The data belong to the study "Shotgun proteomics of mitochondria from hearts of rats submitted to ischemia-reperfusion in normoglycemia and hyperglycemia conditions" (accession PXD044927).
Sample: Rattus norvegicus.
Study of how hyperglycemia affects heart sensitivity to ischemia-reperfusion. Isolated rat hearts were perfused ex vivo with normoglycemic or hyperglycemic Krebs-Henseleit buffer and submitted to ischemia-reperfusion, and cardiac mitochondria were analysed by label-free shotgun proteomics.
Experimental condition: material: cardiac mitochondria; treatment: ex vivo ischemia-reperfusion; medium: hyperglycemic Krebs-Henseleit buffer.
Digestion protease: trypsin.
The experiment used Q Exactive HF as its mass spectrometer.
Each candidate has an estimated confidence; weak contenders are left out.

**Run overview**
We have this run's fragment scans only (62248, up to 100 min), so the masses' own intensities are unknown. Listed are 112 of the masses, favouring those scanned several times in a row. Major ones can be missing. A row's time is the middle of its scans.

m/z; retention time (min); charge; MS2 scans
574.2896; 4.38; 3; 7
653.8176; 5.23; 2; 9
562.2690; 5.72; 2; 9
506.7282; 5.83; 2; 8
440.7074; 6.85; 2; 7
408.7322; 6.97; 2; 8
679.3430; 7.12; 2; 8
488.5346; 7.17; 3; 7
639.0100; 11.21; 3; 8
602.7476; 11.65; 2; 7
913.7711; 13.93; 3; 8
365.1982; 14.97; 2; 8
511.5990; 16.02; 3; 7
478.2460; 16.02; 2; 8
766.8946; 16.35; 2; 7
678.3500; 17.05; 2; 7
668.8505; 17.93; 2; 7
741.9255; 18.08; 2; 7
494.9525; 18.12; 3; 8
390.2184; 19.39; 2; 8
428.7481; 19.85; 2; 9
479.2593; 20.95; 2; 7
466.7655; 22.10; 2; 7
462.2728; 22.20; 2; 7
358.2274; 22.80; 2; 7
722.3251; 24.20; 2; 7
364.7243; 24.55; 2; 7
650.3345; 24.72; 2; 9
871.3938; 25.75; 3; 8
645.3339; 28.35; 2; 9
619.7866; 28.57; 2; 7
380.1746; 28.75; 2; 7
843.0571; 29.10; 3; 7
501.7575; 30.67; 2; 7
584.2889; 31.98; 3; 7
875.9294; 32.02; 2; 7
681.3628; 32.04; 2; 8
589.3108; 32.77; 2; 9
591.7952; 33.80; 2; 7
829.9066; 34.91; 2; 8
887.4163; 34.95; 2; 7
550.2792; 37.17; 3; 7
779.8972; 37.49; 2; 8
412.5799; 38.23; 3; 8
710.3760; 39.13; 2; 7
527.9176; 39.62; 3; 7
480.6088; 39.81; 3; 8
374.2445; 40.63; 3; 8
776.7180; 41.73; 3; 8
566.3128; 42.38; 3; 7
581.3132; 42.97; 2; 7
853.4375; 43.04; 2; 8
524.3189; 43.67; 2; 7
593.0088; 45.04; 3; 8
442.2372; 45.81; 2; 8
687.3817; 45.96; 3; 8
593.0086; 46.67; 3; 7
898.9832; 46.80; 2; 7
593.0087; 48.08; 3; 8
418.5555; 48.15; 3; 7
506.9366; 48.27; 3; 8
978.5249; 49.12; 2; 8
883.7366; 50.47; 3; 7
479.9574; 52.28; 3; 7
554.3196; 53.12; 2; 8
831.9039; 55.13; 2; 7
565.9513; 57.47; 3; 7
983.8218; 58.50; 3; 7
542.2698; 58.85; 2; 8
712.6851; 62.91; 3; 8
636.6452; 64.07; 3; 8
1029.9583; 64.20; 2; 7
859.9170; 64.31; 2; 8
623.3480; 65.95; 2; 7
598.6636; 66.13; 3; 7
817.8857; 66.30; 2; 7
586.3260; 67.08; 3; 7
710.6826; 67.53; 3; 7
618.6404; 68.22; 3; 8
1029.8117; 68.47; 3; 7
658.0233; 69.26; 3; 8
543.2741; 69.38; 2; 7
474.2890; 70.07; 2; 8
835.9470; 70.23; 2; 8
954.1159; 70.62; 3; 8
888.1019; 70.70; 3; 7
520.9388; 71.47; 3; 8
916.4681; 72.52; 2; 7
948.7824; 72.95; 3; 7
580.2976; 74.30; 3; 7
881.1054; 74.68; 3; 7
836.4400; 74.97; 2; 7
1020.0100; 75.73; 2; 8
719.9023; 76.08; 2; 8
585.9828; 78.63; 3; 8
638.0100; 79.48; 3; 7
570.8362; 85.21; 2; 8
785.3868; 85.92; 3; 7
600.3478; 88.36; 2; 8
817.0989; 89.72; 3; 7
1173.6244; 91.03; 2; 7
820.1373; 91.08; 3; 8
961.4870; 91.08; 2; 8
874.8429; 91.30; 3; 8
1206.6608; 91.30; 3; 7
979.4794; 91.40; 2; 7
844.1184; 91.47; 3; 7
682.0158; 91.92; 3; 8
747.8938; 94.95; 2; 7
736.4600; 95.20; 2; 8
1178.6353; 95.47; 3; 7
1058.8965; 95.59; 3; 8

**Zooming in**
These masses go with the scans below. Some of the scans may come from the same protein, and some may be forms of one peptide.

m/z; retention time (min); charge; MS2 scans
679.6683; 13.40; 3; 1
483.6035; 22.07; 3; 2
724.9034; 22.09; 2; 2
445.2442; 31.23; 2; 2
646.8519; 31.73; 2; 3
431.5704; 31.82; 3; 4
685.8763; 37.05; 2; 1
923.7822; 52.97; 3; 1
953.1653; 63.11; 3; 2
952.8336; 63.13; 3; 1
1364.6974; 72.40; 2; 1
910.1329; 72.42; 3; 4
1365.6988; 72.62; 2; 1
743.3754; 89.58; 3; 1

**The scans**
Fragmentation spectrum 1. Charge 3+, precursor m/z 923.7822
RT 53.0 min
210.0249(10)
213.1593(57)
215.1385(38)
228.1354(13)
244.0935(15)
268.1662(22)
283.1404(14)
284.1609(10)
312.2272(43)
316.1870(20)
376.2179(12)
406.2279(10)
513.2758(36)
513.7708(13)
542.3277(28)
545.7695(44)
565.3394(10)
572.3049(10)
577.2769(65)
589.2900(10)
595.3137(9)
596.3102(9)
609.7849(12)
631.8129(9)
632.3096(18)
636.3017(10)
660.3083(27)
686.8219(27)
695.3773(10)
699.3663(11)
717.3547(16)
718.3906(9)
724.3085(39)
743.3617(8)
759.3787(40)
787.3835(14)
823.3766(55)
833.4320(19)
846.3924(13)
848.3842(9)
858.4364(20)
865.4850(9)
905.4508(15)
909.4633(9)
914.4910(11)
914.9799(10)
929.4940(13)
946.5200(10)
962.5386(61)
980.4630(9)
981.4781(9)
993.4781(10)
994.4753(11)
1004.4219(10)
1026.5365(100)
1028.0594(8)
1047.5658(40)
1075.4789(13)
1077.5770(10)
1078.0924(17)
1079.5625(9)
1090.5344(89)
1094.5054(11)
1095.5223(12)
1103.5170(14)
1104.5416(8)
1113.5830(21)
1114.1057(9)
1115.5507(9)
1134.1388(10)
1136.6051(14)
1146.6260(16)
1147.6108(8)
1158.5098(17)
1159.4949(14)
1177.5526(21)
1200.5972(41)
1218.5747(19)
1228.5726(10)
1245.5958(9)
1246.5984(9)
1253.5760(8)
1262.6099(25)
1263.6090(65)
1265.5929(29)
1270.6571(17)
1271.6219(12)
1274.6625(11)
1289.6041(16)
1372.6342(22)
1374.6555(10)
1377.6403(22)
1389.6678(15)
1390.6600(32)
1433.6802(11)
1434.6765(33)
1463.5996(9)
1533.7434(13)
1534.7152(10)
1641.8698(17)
Ions assigned: nothing assigned
First choice: none found

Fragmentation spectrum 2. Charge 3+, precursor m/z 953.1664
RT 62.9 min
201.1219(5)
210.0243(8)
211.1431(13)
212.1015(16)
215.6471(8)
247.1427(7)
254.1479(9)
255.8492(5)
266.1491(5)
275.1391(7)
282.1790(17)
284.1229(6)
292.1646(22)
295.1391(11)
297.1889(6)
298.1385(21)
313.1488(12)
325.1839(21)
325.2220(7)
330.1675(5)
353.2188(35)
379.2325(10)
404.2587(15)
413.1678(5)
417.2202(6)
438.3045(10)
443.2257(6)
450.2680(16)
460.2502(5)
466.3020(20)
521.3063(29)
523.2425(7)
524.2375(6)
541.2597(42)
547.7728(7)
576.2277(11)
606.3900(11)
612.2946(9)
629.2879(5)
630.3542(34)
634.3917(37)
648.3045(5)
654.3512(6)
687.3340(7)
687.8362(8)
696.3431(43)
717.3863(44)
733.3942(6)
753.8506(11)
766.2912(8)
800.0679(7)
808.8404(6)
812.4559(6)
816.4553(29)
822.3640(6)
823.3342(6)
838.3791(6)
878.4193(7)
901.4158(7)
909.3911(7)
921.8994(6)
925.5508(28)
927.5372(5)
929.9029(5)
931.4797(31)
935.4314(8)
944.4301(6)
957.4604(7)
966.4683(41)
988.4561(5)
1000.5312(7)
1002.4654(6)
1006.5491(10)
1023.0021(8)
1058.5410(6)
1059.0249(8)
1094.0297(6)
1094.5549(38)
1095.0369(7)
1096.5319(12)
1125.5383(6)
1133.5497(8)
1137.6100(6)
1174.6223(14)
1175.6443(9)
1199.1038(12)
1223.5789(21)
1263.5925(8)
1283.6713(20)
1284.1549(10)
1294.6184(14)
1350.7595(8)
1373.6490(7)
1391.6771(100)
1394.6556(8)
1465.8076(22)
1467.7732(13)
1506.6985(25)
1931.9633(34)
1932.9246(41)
Ions assigned:
m/z 404.2587: y3
m/z 630.3542: y5
m/z 717.3863: y6
m/z 816.4553: y7
m/z 931.4797: y8
m/z 1094.5549: y9
m/z 547.7728: y9^2+
m/z 1223.5789: y10
m/z 612.2946: y10^2+
m/z 1294.6184: y11
m/z 1391.6771: y12
m/z 696.3431: y12^2+
m/z 1506.6985: y13
m/z 753.8506: y13^2+
m/z 1931.9633: y17
m/z 966.4683: y17^2+
m/z 1023.0021: y18^2+
m/z 1058.5410: y19^2+
m/z 1094.0297: y20^2+
m/z 1199.1038: y22^2+
m/z 292.1646: b2
m/z 460.2502: b4
m/z 812.4559: b8
m/z 925.5508: b9
m/z 1350.7595: b13
m/z 1465.8076: b14
m/z 733.3942: b14^2+
m/z 1373.6490: y12-H2O
m/z 687.3340: y12-H2O^2+
m/z 687.8362: y12-NH3^2+
m/z 957.4604: y17-H2O^2+
m/z 275.1391: b2-NH3
m/z 443.2257: b4-NH3
m/z 211.1431: int(PL)
m/z 212.1015: int(PN)
m/z 266.1491: int(PAP)
m/z 282.1790: int(APL)
m/z 284.1229: int(DPA)
m/z 295.1391: int(PNT-H2O)
m/z 297.1889: int(KPA)
m/z 298.1385: int(PAE)
m/z 313.1488: int(PNT)
m/z 325.1839: int(LPN)
m/z 353.2188: int(APLA)
m/z 379.2325: int(PAPL)
m/z 450.2680: int(PAPLA)
m/z 466.3020: int(PLAAL)
m/z 521.3063: int(PAPLAA)
m/z 541.2597: int(PNTLD)
m/z 576.2277: int(PAEYD)
First choice: YKPAPLAALPNTLDPAEYDVSPETRK with an M+1 precursor [0.99]

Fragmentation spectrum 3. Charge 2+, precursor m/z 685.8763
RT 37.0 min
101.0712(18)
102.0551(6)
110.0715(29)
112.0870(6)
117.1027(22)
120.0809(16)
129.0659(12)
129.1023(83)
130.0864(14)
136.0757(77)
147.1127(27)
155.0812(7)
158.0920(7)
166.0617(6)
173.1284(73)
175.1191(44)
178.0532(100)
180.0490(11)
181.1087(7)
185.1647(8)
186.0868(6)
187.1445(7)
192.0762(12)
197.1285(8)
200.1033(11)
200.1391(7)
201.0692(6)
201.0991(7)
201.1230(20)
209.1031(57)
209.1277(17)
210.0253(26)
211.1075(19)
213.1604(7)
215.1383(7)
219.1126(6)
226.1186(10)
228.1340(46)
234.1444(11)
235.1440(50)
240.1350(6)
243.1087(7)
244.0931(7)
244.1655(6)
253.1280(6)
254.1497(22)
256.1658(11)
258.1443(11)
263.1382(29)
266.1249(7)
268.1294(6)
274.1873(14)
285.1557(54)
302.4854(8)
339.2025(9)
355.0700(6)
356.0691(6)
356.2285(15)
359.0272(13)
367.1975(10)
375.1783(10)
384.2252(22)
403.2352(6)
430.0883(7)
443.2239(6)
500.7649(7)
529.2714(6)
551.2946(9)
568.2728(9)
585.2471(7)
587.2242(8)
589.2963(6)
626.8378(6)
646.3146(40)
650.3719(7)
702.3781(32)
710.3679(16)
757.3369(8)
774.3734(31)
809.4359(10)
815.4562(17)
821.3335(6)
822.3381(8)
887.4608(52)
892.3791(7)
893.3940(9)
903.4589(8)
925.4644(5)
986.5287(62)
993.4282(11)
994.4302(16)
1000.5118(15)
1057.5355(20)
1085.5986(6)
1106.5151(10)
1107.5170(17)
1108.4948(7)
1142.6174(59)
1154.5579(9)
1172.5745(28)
Ions assigned: nothing assigned
First choice: unidentified
Some peaks fit a peptide that may have been co-isolated: VQGVVLQGGEEVR, charge 2, m/z 685.37; its peaks: y1 175.1191, b2 228.1340, y2 274.1873, b3 285.1557, b4 384.2252, y5 589.2963, y6 646.3146, y7 774.3734, y8 887.4608, y9 986.5287, y10 1085.5986, y11 1142.6174

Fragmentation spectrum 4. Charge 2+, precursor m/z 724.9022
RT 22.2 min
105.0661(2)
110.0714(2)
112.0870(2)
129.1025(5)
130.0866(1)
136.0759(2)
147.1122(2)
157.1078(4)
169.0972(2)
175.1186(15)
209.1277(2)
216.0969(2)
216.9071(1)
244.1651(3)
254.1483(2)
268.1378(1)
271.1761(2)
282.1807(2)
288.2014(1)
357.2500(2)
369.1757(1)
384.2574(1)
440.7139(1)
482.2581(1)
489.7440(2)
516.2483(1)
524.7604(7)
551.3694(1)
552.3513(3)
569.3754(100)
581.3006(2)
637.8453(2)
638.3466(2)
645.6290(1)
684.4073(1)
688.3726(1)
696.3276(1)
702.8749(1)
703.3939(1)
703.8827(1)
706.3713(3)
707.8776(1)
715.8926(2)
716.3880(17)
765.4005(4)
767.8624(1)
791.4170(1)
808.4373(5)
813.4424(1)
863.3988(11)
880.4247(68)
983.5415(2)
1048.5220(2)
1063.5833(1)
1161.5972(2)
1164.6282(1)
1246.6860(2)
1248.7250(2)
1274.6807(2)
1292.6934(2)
Ions assigned:
m/z 175.1186: y1
m/z 288.2014: y2
m/z 569.3754: y5
m/z 684.4073: y6
m/z 813.4424: y7
m/z 1063.5833: y9
m/z 1164.6282: y10
m/z 1292.6934: y11
m/z 765.4005: b6
m/z 880.4247: b7
m/z 440.7139: b7^2+
m/z 1048.5220: b9
m/z 524.7604: b9^2+
m/z 1161.5972: b10
m/z 581.3006: b10^2+
m/z 1274.6807: b11
m/z 637.8453: b11^2+
m/z 157.1078: y1-H2O
m/z 271.1761: y2-NH3
m/z 384.2574: y3-NH3
m/z 552.3513: y5-NH3
m/z 268.1378: b2-NH3
m/z 863.3988: b7-NH3
m/z 516.2483: b9-NH3^2+
m/z 1246.6860: a11
m/z 715.8926: precursor-H2O^2+
m/z 716.3880: precursor-NH3^2+
m/z 169.0972: int(PA)
m/z 282.1807: int(PAL)
m/z 110.0714: imm H
m/z 112.0870: imm R-NH3
m/z 638.3466: b11^2+ isotope
First choice: RQTHIEDPALIR [0.99]

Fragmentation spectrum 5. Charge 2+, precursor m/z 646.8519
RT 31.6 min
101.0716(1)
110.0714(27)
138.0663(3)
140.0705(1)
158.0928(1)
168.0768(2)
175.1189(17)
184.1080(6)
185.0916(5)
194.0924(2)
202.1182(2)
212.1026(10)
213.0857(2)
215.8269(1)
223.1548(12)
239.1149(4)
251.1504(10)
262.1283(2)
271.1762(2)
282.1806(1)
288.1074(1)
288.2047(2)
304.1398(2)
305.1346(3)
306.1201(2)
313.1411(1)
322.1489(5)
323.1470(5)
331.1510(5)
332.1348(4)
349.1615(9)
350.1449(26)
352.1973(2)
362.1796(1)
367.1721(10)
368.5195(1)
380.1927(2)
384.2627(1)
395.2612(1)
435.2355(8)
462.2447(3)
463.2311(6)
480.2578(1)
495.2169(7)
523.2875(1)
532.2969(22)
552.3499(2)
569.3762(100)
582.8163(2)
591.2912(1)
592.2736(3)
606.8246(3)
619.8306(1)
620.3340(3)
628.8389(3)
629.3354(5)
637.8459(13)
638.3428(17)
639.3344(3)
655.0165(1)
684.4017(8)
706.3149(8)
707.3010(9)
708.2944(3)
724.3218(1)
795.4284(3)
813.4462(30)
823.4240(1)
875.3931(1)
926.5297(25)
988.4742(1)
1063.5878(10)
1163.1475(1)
Against scan 4, the neutral mass is about 156.10 Da lighter. Recurring here: that scan's y1, y2, y5, y6, y7 and y9. Moved by the same mass: that scan's b7 to 724.3218 (b6 here).
Ions assigned:
m/z 175.1189: y1
m/z 288.2047: y2
m/z 569.3762: y5
m/z 684.4017: y6
m/z 813.4462: y7
m/z 926.5297: y8
m/z 1063.5878: y9
m/z 532.2969: y9^2+
m/z 582.8163: y10^2+
m/z 367.1721: b3
m/z 480.2578: b4
m/z 724.3218: b6
m/z 158.0928: y1-NH3
m/z 271.1762: y2-NH3
m/z 384.2627: y3-NH3
m/z 552.3499: y5-NH3
m/z 795.4284: y7-H2O
m/z 523.2875: y9-H2O^2+
m/z 212.1026: b2-H2O
m/z 213.0857: b2-NH3
m/z 349.1615: b3-H2O
m/z 350.1449: b3-NH3
m/z 462.2447: b4-H2O
m/z 463.2311: b4-NH3
m/z 591.2912: b5-H2O
m/z 592.2736: b5-NH3
m/z 706.3149: b6-H2O
m/z 707.3010: b6-NH3
m/z 875.3931: b8-NH3
m/z 988.4742: b9-NH3
m/z 101.0716: a1
m/z 202.1182: a2
m/z 637.8459: precursor-H2O^2+
m/z 638.3428: precursor-NH3^2+
m/z 223.1548: int(HI-CO)
m/z 239.1149: int(TH)
m/z 251.1504: int(HI)
m/z 282.1806: int(PAL)
m/z 352.1973: int(THI)
m/z 362.1796: int(HIE-H2O)
m/z 380.1927: int(HIE)
m/z 495.2169: int(HIED)
m/z 110.0714: imm H
First choice: QTHIEDPALIR [0.99]

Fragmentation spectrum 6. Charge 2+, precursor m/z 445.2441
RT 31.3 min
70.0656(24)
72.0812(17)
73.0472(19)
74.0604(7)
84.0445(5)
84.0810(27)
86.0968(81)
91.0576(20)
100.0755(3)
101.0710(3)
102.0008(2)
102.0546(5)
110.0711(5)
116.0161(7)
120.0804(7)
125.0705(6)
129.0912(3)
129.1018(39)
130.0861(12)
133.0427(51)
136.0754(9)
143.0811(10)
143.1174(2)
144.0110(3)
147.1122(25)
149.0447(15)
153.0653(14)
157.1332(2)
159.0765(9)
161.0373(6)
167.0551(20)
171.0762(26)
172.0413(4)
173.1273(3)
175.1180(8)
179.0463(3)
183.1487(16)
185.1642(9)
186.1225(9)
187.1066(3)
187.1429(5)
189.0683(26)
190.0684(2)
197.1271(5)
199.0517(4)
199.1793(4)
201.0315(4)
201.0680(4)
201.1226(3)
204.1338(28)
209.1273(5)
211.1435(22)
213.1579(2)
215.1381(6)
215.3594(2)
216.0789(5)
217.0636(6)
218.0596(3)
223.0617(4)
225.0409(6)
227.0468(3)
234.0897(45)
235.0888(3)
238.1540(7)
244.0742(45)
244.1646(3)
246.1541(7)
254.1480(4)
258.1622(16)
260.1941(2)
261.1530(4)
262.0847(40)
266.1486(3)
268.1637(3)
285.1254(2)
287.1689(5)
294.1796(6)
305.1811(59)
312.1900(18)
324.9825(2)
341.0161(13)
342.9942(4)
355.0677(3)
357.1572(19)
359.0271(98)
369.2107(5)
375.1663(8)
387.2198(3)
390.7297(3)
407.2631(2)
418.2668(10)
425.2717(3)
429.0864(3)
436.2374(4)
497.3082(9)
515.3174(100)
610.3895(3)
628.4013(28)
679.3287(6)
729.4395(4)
Ions assigned:
m/z 147.1122: y1
m/z 375.1663: y2
m/z 201.1226: b2
m/z 387.2198: b4
m/z 515.3174: b5
m/z 258.1622: b5^2+
m/z 129.1018: y1-H2O
m/z 130.0861: y1-NH3
m/z 357.1572: y2-H2O
m/z 369.2107: b4-H2O
m/z 497.3082: b5-H2O
m/z 74.0604: a1
m/z 173.1273: a2
m/z 436.2374: precursor-H2O^2+
m/z 72.0812: imm V
m/z 84.0810: imm K-NH3
First choice: TVSVKC(nem)K [0.80]

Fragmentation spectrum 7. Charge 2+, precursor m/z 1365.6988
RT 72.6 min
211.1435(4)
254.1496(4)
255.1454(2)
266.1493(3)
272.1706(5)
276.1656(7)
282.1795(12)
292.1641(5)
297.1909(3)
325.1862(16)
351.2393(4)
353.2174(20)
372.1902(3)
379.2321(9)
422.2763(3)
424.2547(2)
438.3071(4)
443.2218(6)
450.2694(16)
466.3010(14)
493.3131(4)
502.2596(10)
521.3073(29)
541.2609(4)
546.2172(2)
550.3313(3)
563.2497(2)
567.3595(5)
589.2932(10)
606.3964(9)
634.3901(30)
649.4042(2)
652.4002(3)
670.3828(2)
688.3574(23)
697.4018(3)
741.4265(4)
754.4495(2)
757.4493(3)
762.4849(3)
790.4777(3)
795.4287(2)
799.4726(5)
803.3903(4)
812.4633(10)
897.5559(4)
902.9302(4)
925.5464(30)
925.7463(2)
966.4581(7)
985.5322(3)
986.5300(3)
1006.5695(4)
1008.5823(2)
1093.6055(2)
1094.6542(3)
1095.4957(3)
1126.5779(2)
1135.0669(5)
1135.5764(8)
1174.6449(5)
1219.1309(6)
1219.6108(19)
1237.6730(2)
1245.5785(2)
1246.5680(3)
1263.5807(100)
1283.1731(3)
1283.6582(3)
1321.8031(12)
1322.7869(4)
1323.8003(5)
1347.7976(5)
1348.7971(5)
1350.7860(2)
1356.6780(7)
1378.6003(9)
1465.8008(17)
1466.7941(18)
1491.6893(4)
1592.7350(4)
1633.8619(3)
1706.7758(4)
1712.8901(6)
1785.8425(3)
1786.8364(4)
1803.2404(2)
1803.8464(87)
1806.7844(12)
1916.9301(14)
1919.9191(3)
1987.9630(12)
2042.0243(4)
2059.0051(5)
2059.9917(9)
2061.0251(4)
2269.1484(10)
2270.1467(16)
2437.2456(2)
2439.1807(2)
Ions assigned:
m/z 276.1656: y2
m/z 502.2596: y4
m/z 589.2932: y5
m/z 688.3574: y6
m/z 803.3903: y7
m/z 966.4581: y8
m/z 1095.4957: y9
m/z 1263.5807: y11
m/z 2061.0251: y19
m/z 292.1641: b2
m/z 670.3828: b6
m/z 741.4265: b7
m/z 1245.5785: y11-H2O
m/z 1246.5680: y11-NH3
m/z 372.1902: b3-NH3
m/z 443.2218: b4-NH3
m/z 2437.2456: b23-H2O
m/z 1219.1309: b23-H2O^2+
m/z 1219.6108: b23-NH3^2+
m/z 1356.6780: precursor-H2O^2+
m/z 266.1493: int(PAP)
m/z 282.1795: int(APL)
m/z 297.1909: int(KPA)
m/z 325.1862: int(LNP)
m/z 353.2174: int(APLA)
m/z 379.2321: int(PAPL)
m/z 450.2694: int(PAPLA)
First choice: YKPAPLATLPSTLNPAEYDVSPETR [0.90]

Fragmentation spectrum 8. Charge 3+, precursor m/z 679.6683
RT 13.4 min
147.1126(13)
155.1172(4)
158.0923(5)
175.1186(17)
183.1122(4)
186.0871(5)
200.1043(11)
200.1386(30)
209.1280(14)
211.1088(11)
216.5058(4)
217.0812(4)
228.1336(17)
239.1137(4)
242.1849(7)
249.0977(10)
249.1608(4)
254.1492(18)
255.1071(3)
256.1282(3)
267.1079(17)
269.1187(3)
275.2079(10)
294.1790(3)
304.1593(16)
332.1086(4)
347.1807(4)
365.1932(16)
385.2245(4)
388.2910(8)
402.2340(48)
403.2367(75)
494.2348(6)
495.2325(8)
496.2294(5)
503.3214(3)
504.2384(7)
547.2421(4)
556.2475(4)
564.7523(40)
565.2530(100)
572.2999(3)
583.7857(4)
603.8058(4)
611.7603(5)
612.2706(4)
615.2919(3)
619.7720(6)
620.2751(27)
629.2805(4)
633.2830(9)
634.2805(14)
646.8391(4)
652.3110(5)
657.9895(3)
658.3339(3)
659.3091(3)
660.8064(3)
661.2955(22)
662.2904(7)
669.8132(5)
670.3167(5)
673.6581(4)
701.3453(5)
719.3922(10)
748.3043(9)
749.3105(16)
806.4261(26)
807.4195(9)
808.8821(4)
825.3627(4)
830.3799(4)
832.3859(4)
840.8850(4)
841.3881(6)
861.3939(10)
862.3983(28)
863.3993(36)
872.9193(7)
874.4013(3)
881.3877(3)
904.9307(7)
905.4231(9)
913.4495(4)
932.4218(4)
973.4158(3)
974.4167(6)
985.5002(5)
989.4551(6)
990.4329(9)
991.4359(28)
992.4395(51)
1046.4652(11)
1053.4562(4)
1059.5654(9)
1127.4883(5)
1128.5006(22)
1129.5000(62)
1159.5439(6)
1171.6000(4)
Ions assigned: nothing assigned
First choice: no reliable match

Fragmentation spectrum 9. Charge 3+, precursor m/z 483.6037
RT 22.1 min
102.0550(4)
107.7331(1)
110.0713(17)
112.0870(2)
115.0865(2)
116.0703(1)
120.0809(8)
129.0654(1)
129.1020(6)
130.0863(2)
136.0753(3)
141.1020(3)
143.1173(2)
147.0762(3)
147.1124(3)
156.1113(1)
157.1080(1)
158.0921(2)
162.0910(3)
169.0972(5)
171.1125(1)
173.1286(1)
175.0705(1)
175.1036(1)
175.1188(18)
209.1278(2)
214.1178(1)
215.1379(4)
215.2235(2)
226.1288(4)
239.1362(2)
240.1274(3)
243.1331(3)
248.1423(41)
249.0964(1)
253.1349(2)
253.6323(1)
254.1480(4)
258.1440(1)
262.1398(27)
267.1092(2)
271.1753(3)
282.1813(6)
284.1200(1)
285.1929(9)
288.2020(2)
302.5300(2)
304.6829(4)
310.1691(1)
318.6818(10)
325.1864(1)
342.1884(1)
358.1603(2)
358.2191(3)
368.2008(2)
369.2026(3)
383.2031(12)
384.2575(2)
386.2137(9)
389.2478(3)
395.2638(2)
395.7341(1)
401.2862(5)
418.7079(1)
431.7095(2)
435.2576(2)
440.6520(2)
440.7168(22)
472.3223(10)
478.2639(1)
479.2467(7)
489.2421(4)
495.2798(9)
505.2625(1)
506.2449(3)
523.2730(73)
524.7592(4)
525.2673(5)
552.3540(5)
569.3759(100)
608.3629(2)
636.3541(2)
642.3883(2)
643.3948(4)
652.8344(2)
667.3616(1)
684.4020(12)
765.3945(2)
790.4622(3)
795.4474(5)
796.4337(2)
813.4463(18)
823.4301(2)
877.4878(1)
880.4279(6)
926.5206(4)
Same neutral mass as scan 4, in a different charge state and at about the same time. Shared peaks include that scan's b7, b7^2+, b9^2+, y1, y2, y5, y6 and y7.
Ions assigned:
m/z 175.1188: y1
m/z 288.2020: y2
m/z 401.2862: y3
m/z 472.3223: y4
m/z 569.3759: y5
m/z 285.1929: y5^2+
m/z 684.4020: y6
m/z 813.4463: y7
m/z 926.5206: y8
m/z 386.2137: b3
m/z 523.2730: b4
m/z 262.1398: b4^2+
m/z 636.3541: b5
m/z 318.6818: b5^2+
m/z 765.3945: b6
m/z 383.2031: b6^2+
m/z 880.4279: b7
m/z 440.7168: b7^2+
m/z 489.2421: b8^2+
m/z 524.7592: b9^2+
m/z 157.1080: y1-H2O
m/z 158.0921: y1-NH3
m/z 271.1753: y2-NH3
m/z 384.2575: y3-NH3
m/z 552.3540: y5-NH3
m/z 368.2008: b3-H2O
m/z 505.2625: b4-H2O
m/z 506.2449: b4-NH3
m/z 253.1349: b4-H2O^2+
m/z 310.1691: b5-NH3^2+
m/z 431.7095: b7-H2O^2+
m/z 358.2191: a3
m/z 495.2798: a4
m/z 608.3629: a5
m/z 141.1020: int(PA-CO)
m/z 169.0972: int(PA)
m/z 215.1379: int(IE-CO)
m/z 243.1331: int(IE)
m/z 282.1813: int(PAL)
m/z 358.1603: int(IED)
m/z 395.2638: int(PALI)
m/z 102.0550: imm E
m/z 110.0713: imm H
m/z 112.0870: imm R-NH3
First choice: RQTHIEDPALIR [0.99]

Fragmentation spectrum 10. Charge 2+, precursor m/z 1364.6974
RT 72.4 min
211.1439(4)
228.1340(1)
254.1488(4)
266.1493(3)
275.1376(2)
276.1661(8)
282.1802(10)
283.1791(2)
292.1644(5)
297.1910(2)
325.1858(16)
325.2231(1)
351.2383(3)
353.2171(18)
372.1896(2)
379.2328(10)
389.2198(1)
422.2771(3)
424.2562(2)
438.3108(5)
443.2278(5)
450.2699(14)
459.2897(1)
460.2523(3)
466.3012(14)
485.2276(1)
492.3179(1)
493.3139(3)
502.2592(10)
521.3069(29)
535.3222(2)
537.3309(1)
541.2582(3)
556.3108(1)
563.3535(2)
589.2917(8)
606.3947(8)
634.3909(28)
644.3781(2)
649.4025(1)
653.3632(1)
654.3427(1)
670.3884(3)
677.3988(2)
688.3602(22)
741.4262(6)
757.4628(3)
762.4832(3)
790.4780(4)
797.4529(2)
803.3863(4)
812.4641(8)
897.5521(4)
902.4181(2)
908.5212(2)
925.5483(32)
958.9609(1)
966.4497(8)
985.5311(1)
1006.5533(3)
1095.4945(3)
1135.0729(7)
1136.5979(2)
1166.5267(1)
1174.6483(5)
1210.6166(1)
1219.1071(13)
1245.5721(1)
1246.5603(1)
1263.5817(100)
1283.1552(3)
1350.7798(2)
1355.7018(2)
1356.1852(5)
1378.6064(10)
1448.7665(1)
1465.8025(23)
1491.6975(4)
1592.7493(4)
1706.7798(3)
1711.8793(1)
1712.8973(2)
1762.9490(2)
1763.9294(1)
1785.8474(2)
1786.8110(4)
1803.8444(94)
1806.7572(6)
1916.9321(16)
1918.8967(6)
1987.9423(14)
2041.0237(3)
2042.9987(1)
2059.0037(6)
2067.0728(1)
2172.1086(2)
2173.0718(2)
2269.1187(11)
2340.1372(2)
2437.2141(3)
Ions assigned:
m/z 276.1661: y2
m/z 502.2592: y4
m/z 589.2917: y5
m/z 688.3602: y6
m/z 803.3863: y7
m/z 966.4497: y8
m/z 1095.4945: y9
m/z 1166.5267: y10
m/z 1263.5817: y11
m/z 1378.6064: y12
m/z 1491.6975: y13
m/z 1592.7493: y14
m/z 1706.7798: y15
m/z 1803.8444: y16
m/z 902.4181: y16^2+
m/z 1916.9321: y17
m/z 958.9609: y17^2+
m/z 1987.9423: y18
m/z 2059.0037: y19
m/z 2172.1086: y20
m/z 2269.1187: y21
m/z 1135.0729: y21^2+
m/z 2340.1372: y22
m/z 2437.2141: y23
m/z 1219.1071: y23^2+
m/z 1283.1552: y24^2+
m/z 292.1644: b2
m/z 389.2198: b3
m/z 460.2523: b4
m/z 670.3884: b6
m/z 741.4262: b7
m/z 812.4641: b8
m/z 925.5483: b9
m/z 1350.7798: b13
m/z 1465.8025: b14
m/z 1762.9490: b17
m/z 2041.0237: b19
m/z 485.2276: y4-NH3
m/z 1245.5721: y11-H2O
m/z 1246.5603: y11-NH3
m/z 1785.8474: y16-H2O
m/z 1786.8110: y16-NH3
m/z 1210.6166: y23-NH3^2+
m/z 275.1376: b2-NH3
m/z 372.1896: b3-NH3
m/z 443.2278: b4-NH3
m/z 653.3632: b6-NH3
m/z 908.5212: b9-NH3
m/z 1448.7665: b14-NH3
m/z 897.5521: a9
m/z 1355.7018: precursor-H2O^2+
m/z 1356.1852: precursor-NH3^2+
m/z 211.1439: int(PL)
m/z 266.1493: int(PAP)
m/z 282.1802: int(APL)
m/z 297.1910: int(KPA)
m/z 325.1858: int(LPN)
m/z 353.2171: int(APLA)
m/z 379.2328: int(PAPL)
m/z 450.2699: int(PAPLA)
m/z 466.3012: int(PLAAL)
m/z 521.3069: int(PAPLAA)
m/z 541.2582: int(PNTLD)
m/z 563.3535: int(PLAALP)
First choice: YKPAPLAALPNTLDPAEYDVSPETR [0.99]

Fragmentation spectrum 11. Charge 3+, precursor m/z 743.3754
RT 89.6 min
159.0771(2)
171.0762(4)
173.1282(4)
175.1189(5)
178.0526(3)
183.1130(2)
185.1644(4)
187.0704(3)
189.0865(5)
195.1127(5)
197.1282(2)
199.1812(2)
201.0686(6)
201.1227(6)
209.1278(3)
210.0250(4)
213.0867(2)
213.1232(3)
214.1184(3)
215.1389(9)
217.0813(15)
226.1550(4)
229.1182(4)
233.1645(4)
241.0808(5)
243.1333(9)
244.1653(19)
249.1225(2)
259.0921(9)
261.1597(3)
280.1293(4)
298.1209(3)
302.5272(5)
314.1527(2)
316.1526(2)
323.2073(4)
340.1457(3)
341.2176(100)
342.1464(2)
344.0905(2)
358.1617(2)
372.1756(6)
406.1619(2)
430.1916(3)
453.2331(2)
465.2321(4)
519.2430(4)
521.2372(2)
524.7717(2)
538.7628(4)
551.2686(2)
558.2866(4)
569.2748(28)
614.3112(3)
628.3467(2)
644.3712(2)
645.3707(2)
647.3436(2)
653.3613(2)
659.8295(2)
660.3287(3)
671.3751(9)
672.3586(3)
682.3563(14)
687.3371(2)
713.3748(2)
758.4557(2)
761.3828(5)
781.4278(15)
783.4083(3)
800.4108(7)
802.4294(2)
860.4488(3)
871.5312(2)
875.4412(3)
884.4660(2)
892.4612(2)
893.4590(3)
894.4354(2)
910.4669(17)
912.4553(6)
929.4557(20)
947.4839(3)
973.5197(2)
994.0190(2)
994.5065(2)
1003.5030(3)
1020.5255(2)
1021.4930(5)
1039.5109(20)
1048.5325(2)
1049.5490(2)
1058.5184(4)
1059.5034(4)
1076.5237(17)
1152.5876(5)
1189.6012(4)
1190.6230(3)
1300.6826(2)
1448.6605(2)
Ions assigned:
m/z 244.1653: y2
m/z 341.2176: y3
m/z 569.2748: y4
m/z 682.3563: y5
m/z 781.4278: y6
m/z 910.4669: y7
m/z 1039.5109: y8
m/z 1152.5876: y9
m/z 217.0813: b2
m/z 316.1526: b3
m/z 430.1916: b4
m/z 558.2866: b5
m/z 671.3751: b6
m/z 800.4108: b7
m/z 929.4557: b8
m/z 465.2321: b8^2+
m/z 1076.5237: b9
m/z 538.7628: b9^2+
m/z 1189.6012: b10
m/z 659.8295: b11^2+
m/z 226.1550: y2-H2O
m/z 323.2073: y3-H2O
m/z 892.4612: y7-H2O
m/z 1021.4930: y8-H2O
m/z 653.3613: b6-H2O
m/z 1058.5184: b9-H2O
m/z 1059.5034: b9-NH3
m/z 189.0865: a2
m/z 1048.5325: a9
m/z 195.1127: int(PP)
m/z 201.1227: int(EV-CO)
m/z 214.1184: int(VN)
m/z 215.1389: int(IE-CO)
m/z 229.1182: int(EV)
m/z 233.1645: int(FL-CO)
m/z 241.0808: int(EE-H2O)
m/z 243.1333: int(IE)
m/z 259.0921: int(EE)
m/z 261.1597: int(FL)
m/z 314.1527: int(LC(nem)-CO)
m/z 342.1464: int(LC(nem))
m/z 358.1617: int(EEV)
m/z 372.1756: int(IEE)
m/z 406.1619: int(EEF)
m/z 519.2430: int(IEEF)
m/z 660.3287: b11^2+ isotope
First choice: TDVNKIEEFLEEVLC(nem)PPK [0.99]

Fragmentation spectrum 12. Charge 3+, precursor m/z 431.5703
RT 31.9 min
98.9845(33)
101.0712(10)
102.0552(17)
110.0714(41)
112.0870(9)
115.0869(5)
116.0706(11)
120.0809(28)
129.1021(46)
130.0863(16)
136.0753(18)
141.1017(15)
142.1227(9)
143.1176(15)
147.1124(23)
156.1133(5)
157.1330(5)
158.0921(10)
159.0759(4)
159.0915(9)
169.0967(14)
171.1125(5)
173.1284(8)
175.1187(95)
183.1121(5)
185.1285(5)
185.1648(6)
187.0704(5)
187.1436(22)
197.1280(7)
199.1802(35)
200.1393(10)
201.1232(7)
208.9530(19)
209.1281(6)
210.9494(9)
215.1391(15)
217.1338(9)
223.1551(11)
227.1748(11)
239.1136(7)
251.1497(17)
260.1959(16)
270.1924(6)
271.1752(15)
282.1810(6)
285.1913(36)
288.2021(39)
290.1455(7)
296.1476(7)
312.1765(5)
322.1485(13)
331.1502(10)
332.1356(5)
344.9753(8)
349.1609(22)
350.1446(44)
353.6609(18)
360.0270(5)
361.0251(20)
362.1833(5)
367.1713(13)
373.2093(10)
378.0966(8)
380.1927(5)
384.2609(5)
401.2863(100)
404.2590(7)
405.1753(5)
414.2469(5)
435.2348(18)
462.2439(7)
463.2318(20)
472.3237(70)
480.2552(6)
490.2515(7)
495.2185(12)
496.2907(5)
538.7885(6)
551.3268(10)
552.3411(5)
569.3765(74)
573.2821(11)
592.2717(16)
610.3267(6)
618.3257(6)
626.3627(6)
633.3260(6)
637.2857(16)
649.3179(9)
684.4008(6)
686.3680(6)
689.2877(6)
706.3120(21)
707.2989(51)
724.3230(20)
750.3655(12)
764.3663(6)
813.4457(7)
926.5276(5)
Same neutral mass as scan 5, at another charge and at about the same time. Recurring here: scan 5's b4, b6, y1, y2, y5, y6, y7 and y8.
Ions assigned:
m/z 175.1187: y1
m/z 288.2021: y2
m/z 401.2863: y3
m/z 472.3237: y4
m/z 569.3765: y5
m/z 285.1913: y5^2+
m/z 684.4008: y6
m/z 813.4457: y7
m/z 926.5276: y8
m/z 367.1713: b3
m/z 480.2552: b4
m/z 724.3230: b6
m/z 158.0921: y1-NH3
m/z 270.1924: y2-H2O
m/z 271.1752: y2-NH3
m/z 384.2609: y3-NH3
m/z 349.1609: b3-H2O
m/z 350.1446: b3-NH3
m/z 462.2439: b4-H2O
m/z 463.2318: b4-NH3
m/z 592.2717: b5-NH3
m/z 296.1476: b5-H2O^2+
m/z 706.3120: b6-H2O
m/z 707.2989: b6-NH3
m/z 353.6609: b6-H2O^2+
m/z 101.0712: a1
m/z 141.1017: int(PA-CO)
m/z 157.1330: int(AL-CO)
m/z 169.0967: int(PA)
m/z 185.1285: int(AL)
m/z 199.1802: int(LI-CO)
m/z 223.1551: int(HI-CO)
m/z 227.1748: int(LI)
m/z 239.1136: int(TH)
m/z 251.1497: int(HI)
m/z 282.1810: int(PAL)
m/z 362.1833: int(HIE-H2O)
m/z 380.1927: int(HIE)
m/z 495.2185: int(HIED)
m/z 102.0552: imm E
m/z 110.0714: imm H
m/z 112.0870: imm R-NH3
First choice: QTHIEDPALIR [0.99]

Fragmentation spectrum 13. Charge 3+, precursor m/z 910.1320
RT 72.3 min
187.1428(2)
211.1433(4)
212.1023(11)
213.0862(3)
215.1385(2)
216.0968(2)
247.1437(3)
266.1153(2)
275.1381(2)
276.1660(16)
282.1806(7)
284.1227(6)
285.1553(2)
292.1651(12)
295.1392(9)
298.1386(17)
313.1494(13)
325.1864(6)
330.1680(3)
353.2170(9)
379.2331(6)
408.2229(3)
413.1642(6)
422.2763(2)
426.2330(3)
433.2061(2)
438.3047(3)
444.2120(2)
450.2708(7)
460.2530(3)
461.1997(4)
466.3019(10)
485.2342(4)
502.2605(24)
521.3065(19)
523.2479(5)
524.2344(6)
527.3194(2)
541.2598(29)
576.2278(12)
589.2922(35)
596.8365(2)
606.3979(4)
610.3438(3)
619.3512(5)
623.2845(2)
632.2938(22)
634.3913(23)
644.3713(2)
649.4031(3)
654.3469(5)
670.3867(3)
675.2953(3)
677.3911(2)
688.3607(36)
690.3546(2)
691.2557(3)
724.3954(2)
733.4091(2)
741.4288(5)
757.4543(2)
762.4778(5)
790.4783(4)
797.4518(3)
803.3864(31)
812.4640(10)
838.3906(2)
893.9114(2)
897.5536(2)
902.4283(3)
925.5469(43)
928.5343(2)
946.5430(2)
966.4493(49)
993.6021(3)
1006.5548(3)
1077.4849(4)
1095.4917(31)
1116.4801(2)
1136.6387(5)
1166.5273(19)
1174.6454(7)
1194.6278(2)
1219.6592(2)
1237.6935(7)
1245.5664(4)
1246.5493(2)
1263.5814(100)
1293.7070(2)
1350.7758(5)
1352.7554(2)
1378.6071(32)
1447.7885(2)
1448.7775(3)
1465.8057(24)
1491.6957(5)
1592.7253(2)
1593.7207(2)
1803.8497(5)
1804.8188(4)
The same neutral mass as scan 10, in a different charge state and at about the same time. The peaks in common include that scan's y9, y10, y11, y12, y13, y14, y16 and y16^2+.
Ions assigned:
m/z 276.1660: y2
m/z 502.2605: y4
m/z 589.2922: y5
m/z 688.3607: y6
m/z 803.3864: y7
m/z 966.4493: y8
m/z 1095.4917: y9
m/z 1166.5273: y10
m/z 1263.5814: y11
m/z 632.2938: y11^2+
m/z 1378.6071: y12
m/z 1491.6957: y13
m/z 1592.7253: y14
m/z 1803.8497: y16
m/z 902.4283: y16^2+
m/z 292.1651: b2
m/z 460.2530: b4
m/z 670.3867: b6
m/z 741.4288: b7
m/z 812.4640: b8
m/z 925.5469: b9
m/z 1136.6387: b11
m/z 1237.6935: b12
m/z 619.3512: b12^2+
m/z 1350.7758: b13
m/z 1465.8057: b14
m/z 733.4091: b14^2+
m/z 485.2342: y4-NH3
m/z 1077.4849: y9-H2O
m/z 1245.5664: y11-H2O
m/z 1246.5493: y11-NH3
m/z 623.2845: y11-H2O^2+
m/z 893.9114: y16-NH3^2+
m/z 275.1381: b2-NH3
m/z 724.3954: b7-NH3
m/z 610.3438: b12-H2O^2+
m/z 1447.7885: b14-H2O
m/z 1448.7775: b14-NH3
m/z 897.5536: a9
m/z 187.1428: int(TL-CO)
m/z 211.1433: int(PL)
m/z 212.1023: int(PN)
m/z 213.0862: int(DP)
m/z 215.1385: int(TL)
m/z 216.0968: int(NT)
m/z 282.1806: int(APL)
m/z 284.1227: int(DPA)
m/z 295.1392: int(PNT-H2O)
m/z 298.1386: int(PAE)
m/z 313.1494: int(PNT)
m/z 325.1864: int(LPN)
m/z 353.2170: int(APLA)
m/z 379.2331: int(PAPL)
m/z 413.1642: int(DPAE)
m/z 426.2330: int(LPNT)
m/z 450.2708: int(PAPLA)
m/z 461.1997: int(PAEY)
m/z 466.3019: int(PLAAL)
m/z 521.3065: int(PAPLAA)
m/z 541.2598: int(PNTLD)
m/z 576.2278: int(PAEYD)
m/z 675.2953: int(PAEYDV)
m/z 1593.7207: y14 isotope
First choice: YKPAPLAALPNTLDPAEYDVSPETR [0.99]

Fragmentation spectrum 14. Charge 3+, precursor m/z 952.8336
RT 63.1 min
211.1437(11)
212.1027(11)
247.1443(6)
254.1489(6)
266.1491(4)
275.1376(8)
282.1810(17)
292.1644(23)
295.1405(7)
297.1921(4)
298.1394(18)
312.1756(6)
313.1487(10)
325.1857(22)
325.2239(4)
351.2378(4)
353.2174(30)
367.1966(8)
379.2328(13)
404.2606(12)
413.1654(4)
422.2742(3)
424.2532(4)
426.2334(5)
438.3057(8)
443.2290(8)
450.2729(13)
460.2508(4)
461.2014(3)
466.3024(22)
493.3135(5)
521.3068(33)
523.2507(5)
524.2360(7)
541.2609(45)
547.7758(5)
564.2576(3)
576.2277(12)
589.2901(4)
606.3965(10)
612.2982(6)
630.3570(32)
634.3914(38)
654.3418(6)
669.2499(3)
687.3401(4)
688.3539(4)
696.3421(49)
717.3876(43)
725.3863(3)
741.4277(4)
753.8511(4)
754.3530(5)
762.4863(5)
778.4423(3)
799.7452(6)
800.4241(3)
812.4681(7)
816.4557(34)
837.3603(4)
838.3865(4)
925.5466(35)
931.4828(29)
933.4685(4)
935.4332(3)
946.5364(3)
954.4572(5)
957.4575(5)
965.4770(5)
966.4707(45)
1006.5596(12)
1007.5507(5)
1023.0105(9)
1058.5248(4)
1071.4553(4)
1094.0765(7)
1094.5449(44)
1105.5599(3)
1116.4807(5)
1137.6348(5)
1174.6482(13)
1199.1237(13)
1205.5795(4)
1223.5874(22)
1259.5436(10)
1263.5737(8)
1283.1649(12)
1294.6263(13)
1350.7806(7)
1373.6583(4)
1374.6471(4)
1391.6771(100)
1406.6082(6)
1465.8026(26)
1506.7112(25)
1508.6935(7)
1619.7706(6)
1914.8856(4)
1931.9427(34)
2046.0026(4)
Compared with scan 10, the neutral mass is about 128.10 Da heavier. Recurring here: that scan's b2, b4, b7, b8, b9, b13 and b14. Moved by the same mass: scan 10's y2 to 404.2606 (y3 here), y4 to 630.3570 (y5 here), y5 to 717.3876 (y6 here), y6 to 816.4557 (y7 here), y7 to 931.4828 (y8 here).
Ions assigned:
m/z 404.2606: y3
m/z 630.3570: y5
m/z 717.3876: y6
m/z 816.4557: y7
m/z 931.4828: y8
m/z 1094.5449: y9
m/z 547.7758: y9^2+
m/z 1223.5874: y10
m/z 612.2982: y10^2+
m/z 1294.6263: y11
m/z 1391.6771: y12
m/z 696.3421: y12^2+
m/z 1506.7112: y13
m/z 753.8511: y13^2+
m/z 1931.9427: y17
m/z 966.4707: y17^2+
m/z 1023.0105: y18^2+
m/z 1058.5248: y19^2+
m/z 1199.1237: y22^2+
m/z 1283.1649: y24^2+
m/z 292.1644: b2
m/z 460.2508: b4
m/z 741.4277: b7
m/z 812.4681: b8
m/z 925.5466: b9
m/z 1350.7806: b13
m/z 1465.8026: b14
m/z 1205.5795: y10-H2O
m/z 1373.6583: y12-H2O
m/z 1374.6471: y12-NH3
m/z 687.3401: y12-H2O^2+
m/z 1914.8856: y17-NH3
m/z 957.4575: y17-H2O^2+
m/z 275.1376: b2-NH3
m/z 443.2290: b4-NH3
m/z 1105.5599: b21-NH3^2+
m/z 211.1437: int(PL)
m/z 212.1027: int(PN)
m/z 266.1491: int(PAP)
m/z 282.1810: int(APL)
m/z 295.1405: int(PNT-H2O)
m/z 297.1921: int(KPA)
m/z 298.1394: int(PAE)
m/z 313.1487: int(PNT)
m/z 325.1857: int(LPN)
m/z 353.2174: int(APLA)
m/z 379.2328: int(PAPL)
m/z 413.1654: int(DPAE)
m/z 426.2334: int(LPNT)
m/z 450.2729: int(PAPLA)
m/z 461.2014: int(PAEY)
m/z 466.3024: int(PLAAL)
m/z 521.3068: int(PAPLAA)
m/z 541.2609: int(PNTLD)
m/z 576.2277: int(PAEYD)
m/z 754.3530: y13^2+ isotope
First choice: YKPAPLAALPNTLDPAEYDVSPETRK [0.99]

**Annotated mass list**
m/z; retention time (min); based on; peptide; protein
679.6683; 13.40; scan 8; unassigned; -
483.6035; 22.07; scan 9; RQTHIEDPALIR; Ndufb4
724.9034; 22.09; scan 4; RQTHIEDPALIR; Ndufb4
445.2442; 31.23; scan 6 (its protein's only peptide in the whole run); TVSVKC(nem)K (uncertain); RCG63735 (A6JIG6), if the peptide is right (rests on one peptide)
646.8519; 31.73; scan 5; QTHIEDPALIR; Ndufb4
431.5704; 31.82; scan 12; QTHIEDPALIR; Ndufb4
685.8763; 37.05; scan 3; unassigned; -
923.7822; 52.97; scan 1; unassigned; -
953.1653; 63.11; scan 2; YKPAPLAALPNTLDPAEYDVSPETRK with an M+1 precursor; Ndufb4
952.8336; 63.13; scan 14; YKPAPLAALPNTLDPAEYDVSPETRK; Ndufb4
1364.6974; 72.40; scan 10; YKPAPLAALPNTLDPAEYDVSPETR; Ndufb4
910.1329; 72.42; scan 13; YKPAPLAALPNTLDPAEYDVSPETR; Ndufb4
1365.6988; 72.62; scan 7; YKPAPLATLPSTLNPAEYDVSPETR; a variant or close relative of Ndufb4
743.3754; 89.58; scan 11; TDVNKIEEFLEEVLC(nem)PPK; Clic4

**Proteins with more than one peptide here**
- Scans 2, 4, 5, 7, 9, 10, 12, 13 and 14: 5 peptides of NADH dehydrogenase [ubiquinone] 1 beta subcomplex subunit 4 (Ndufb4, A0A8I5ZPY8) or of its close relatives.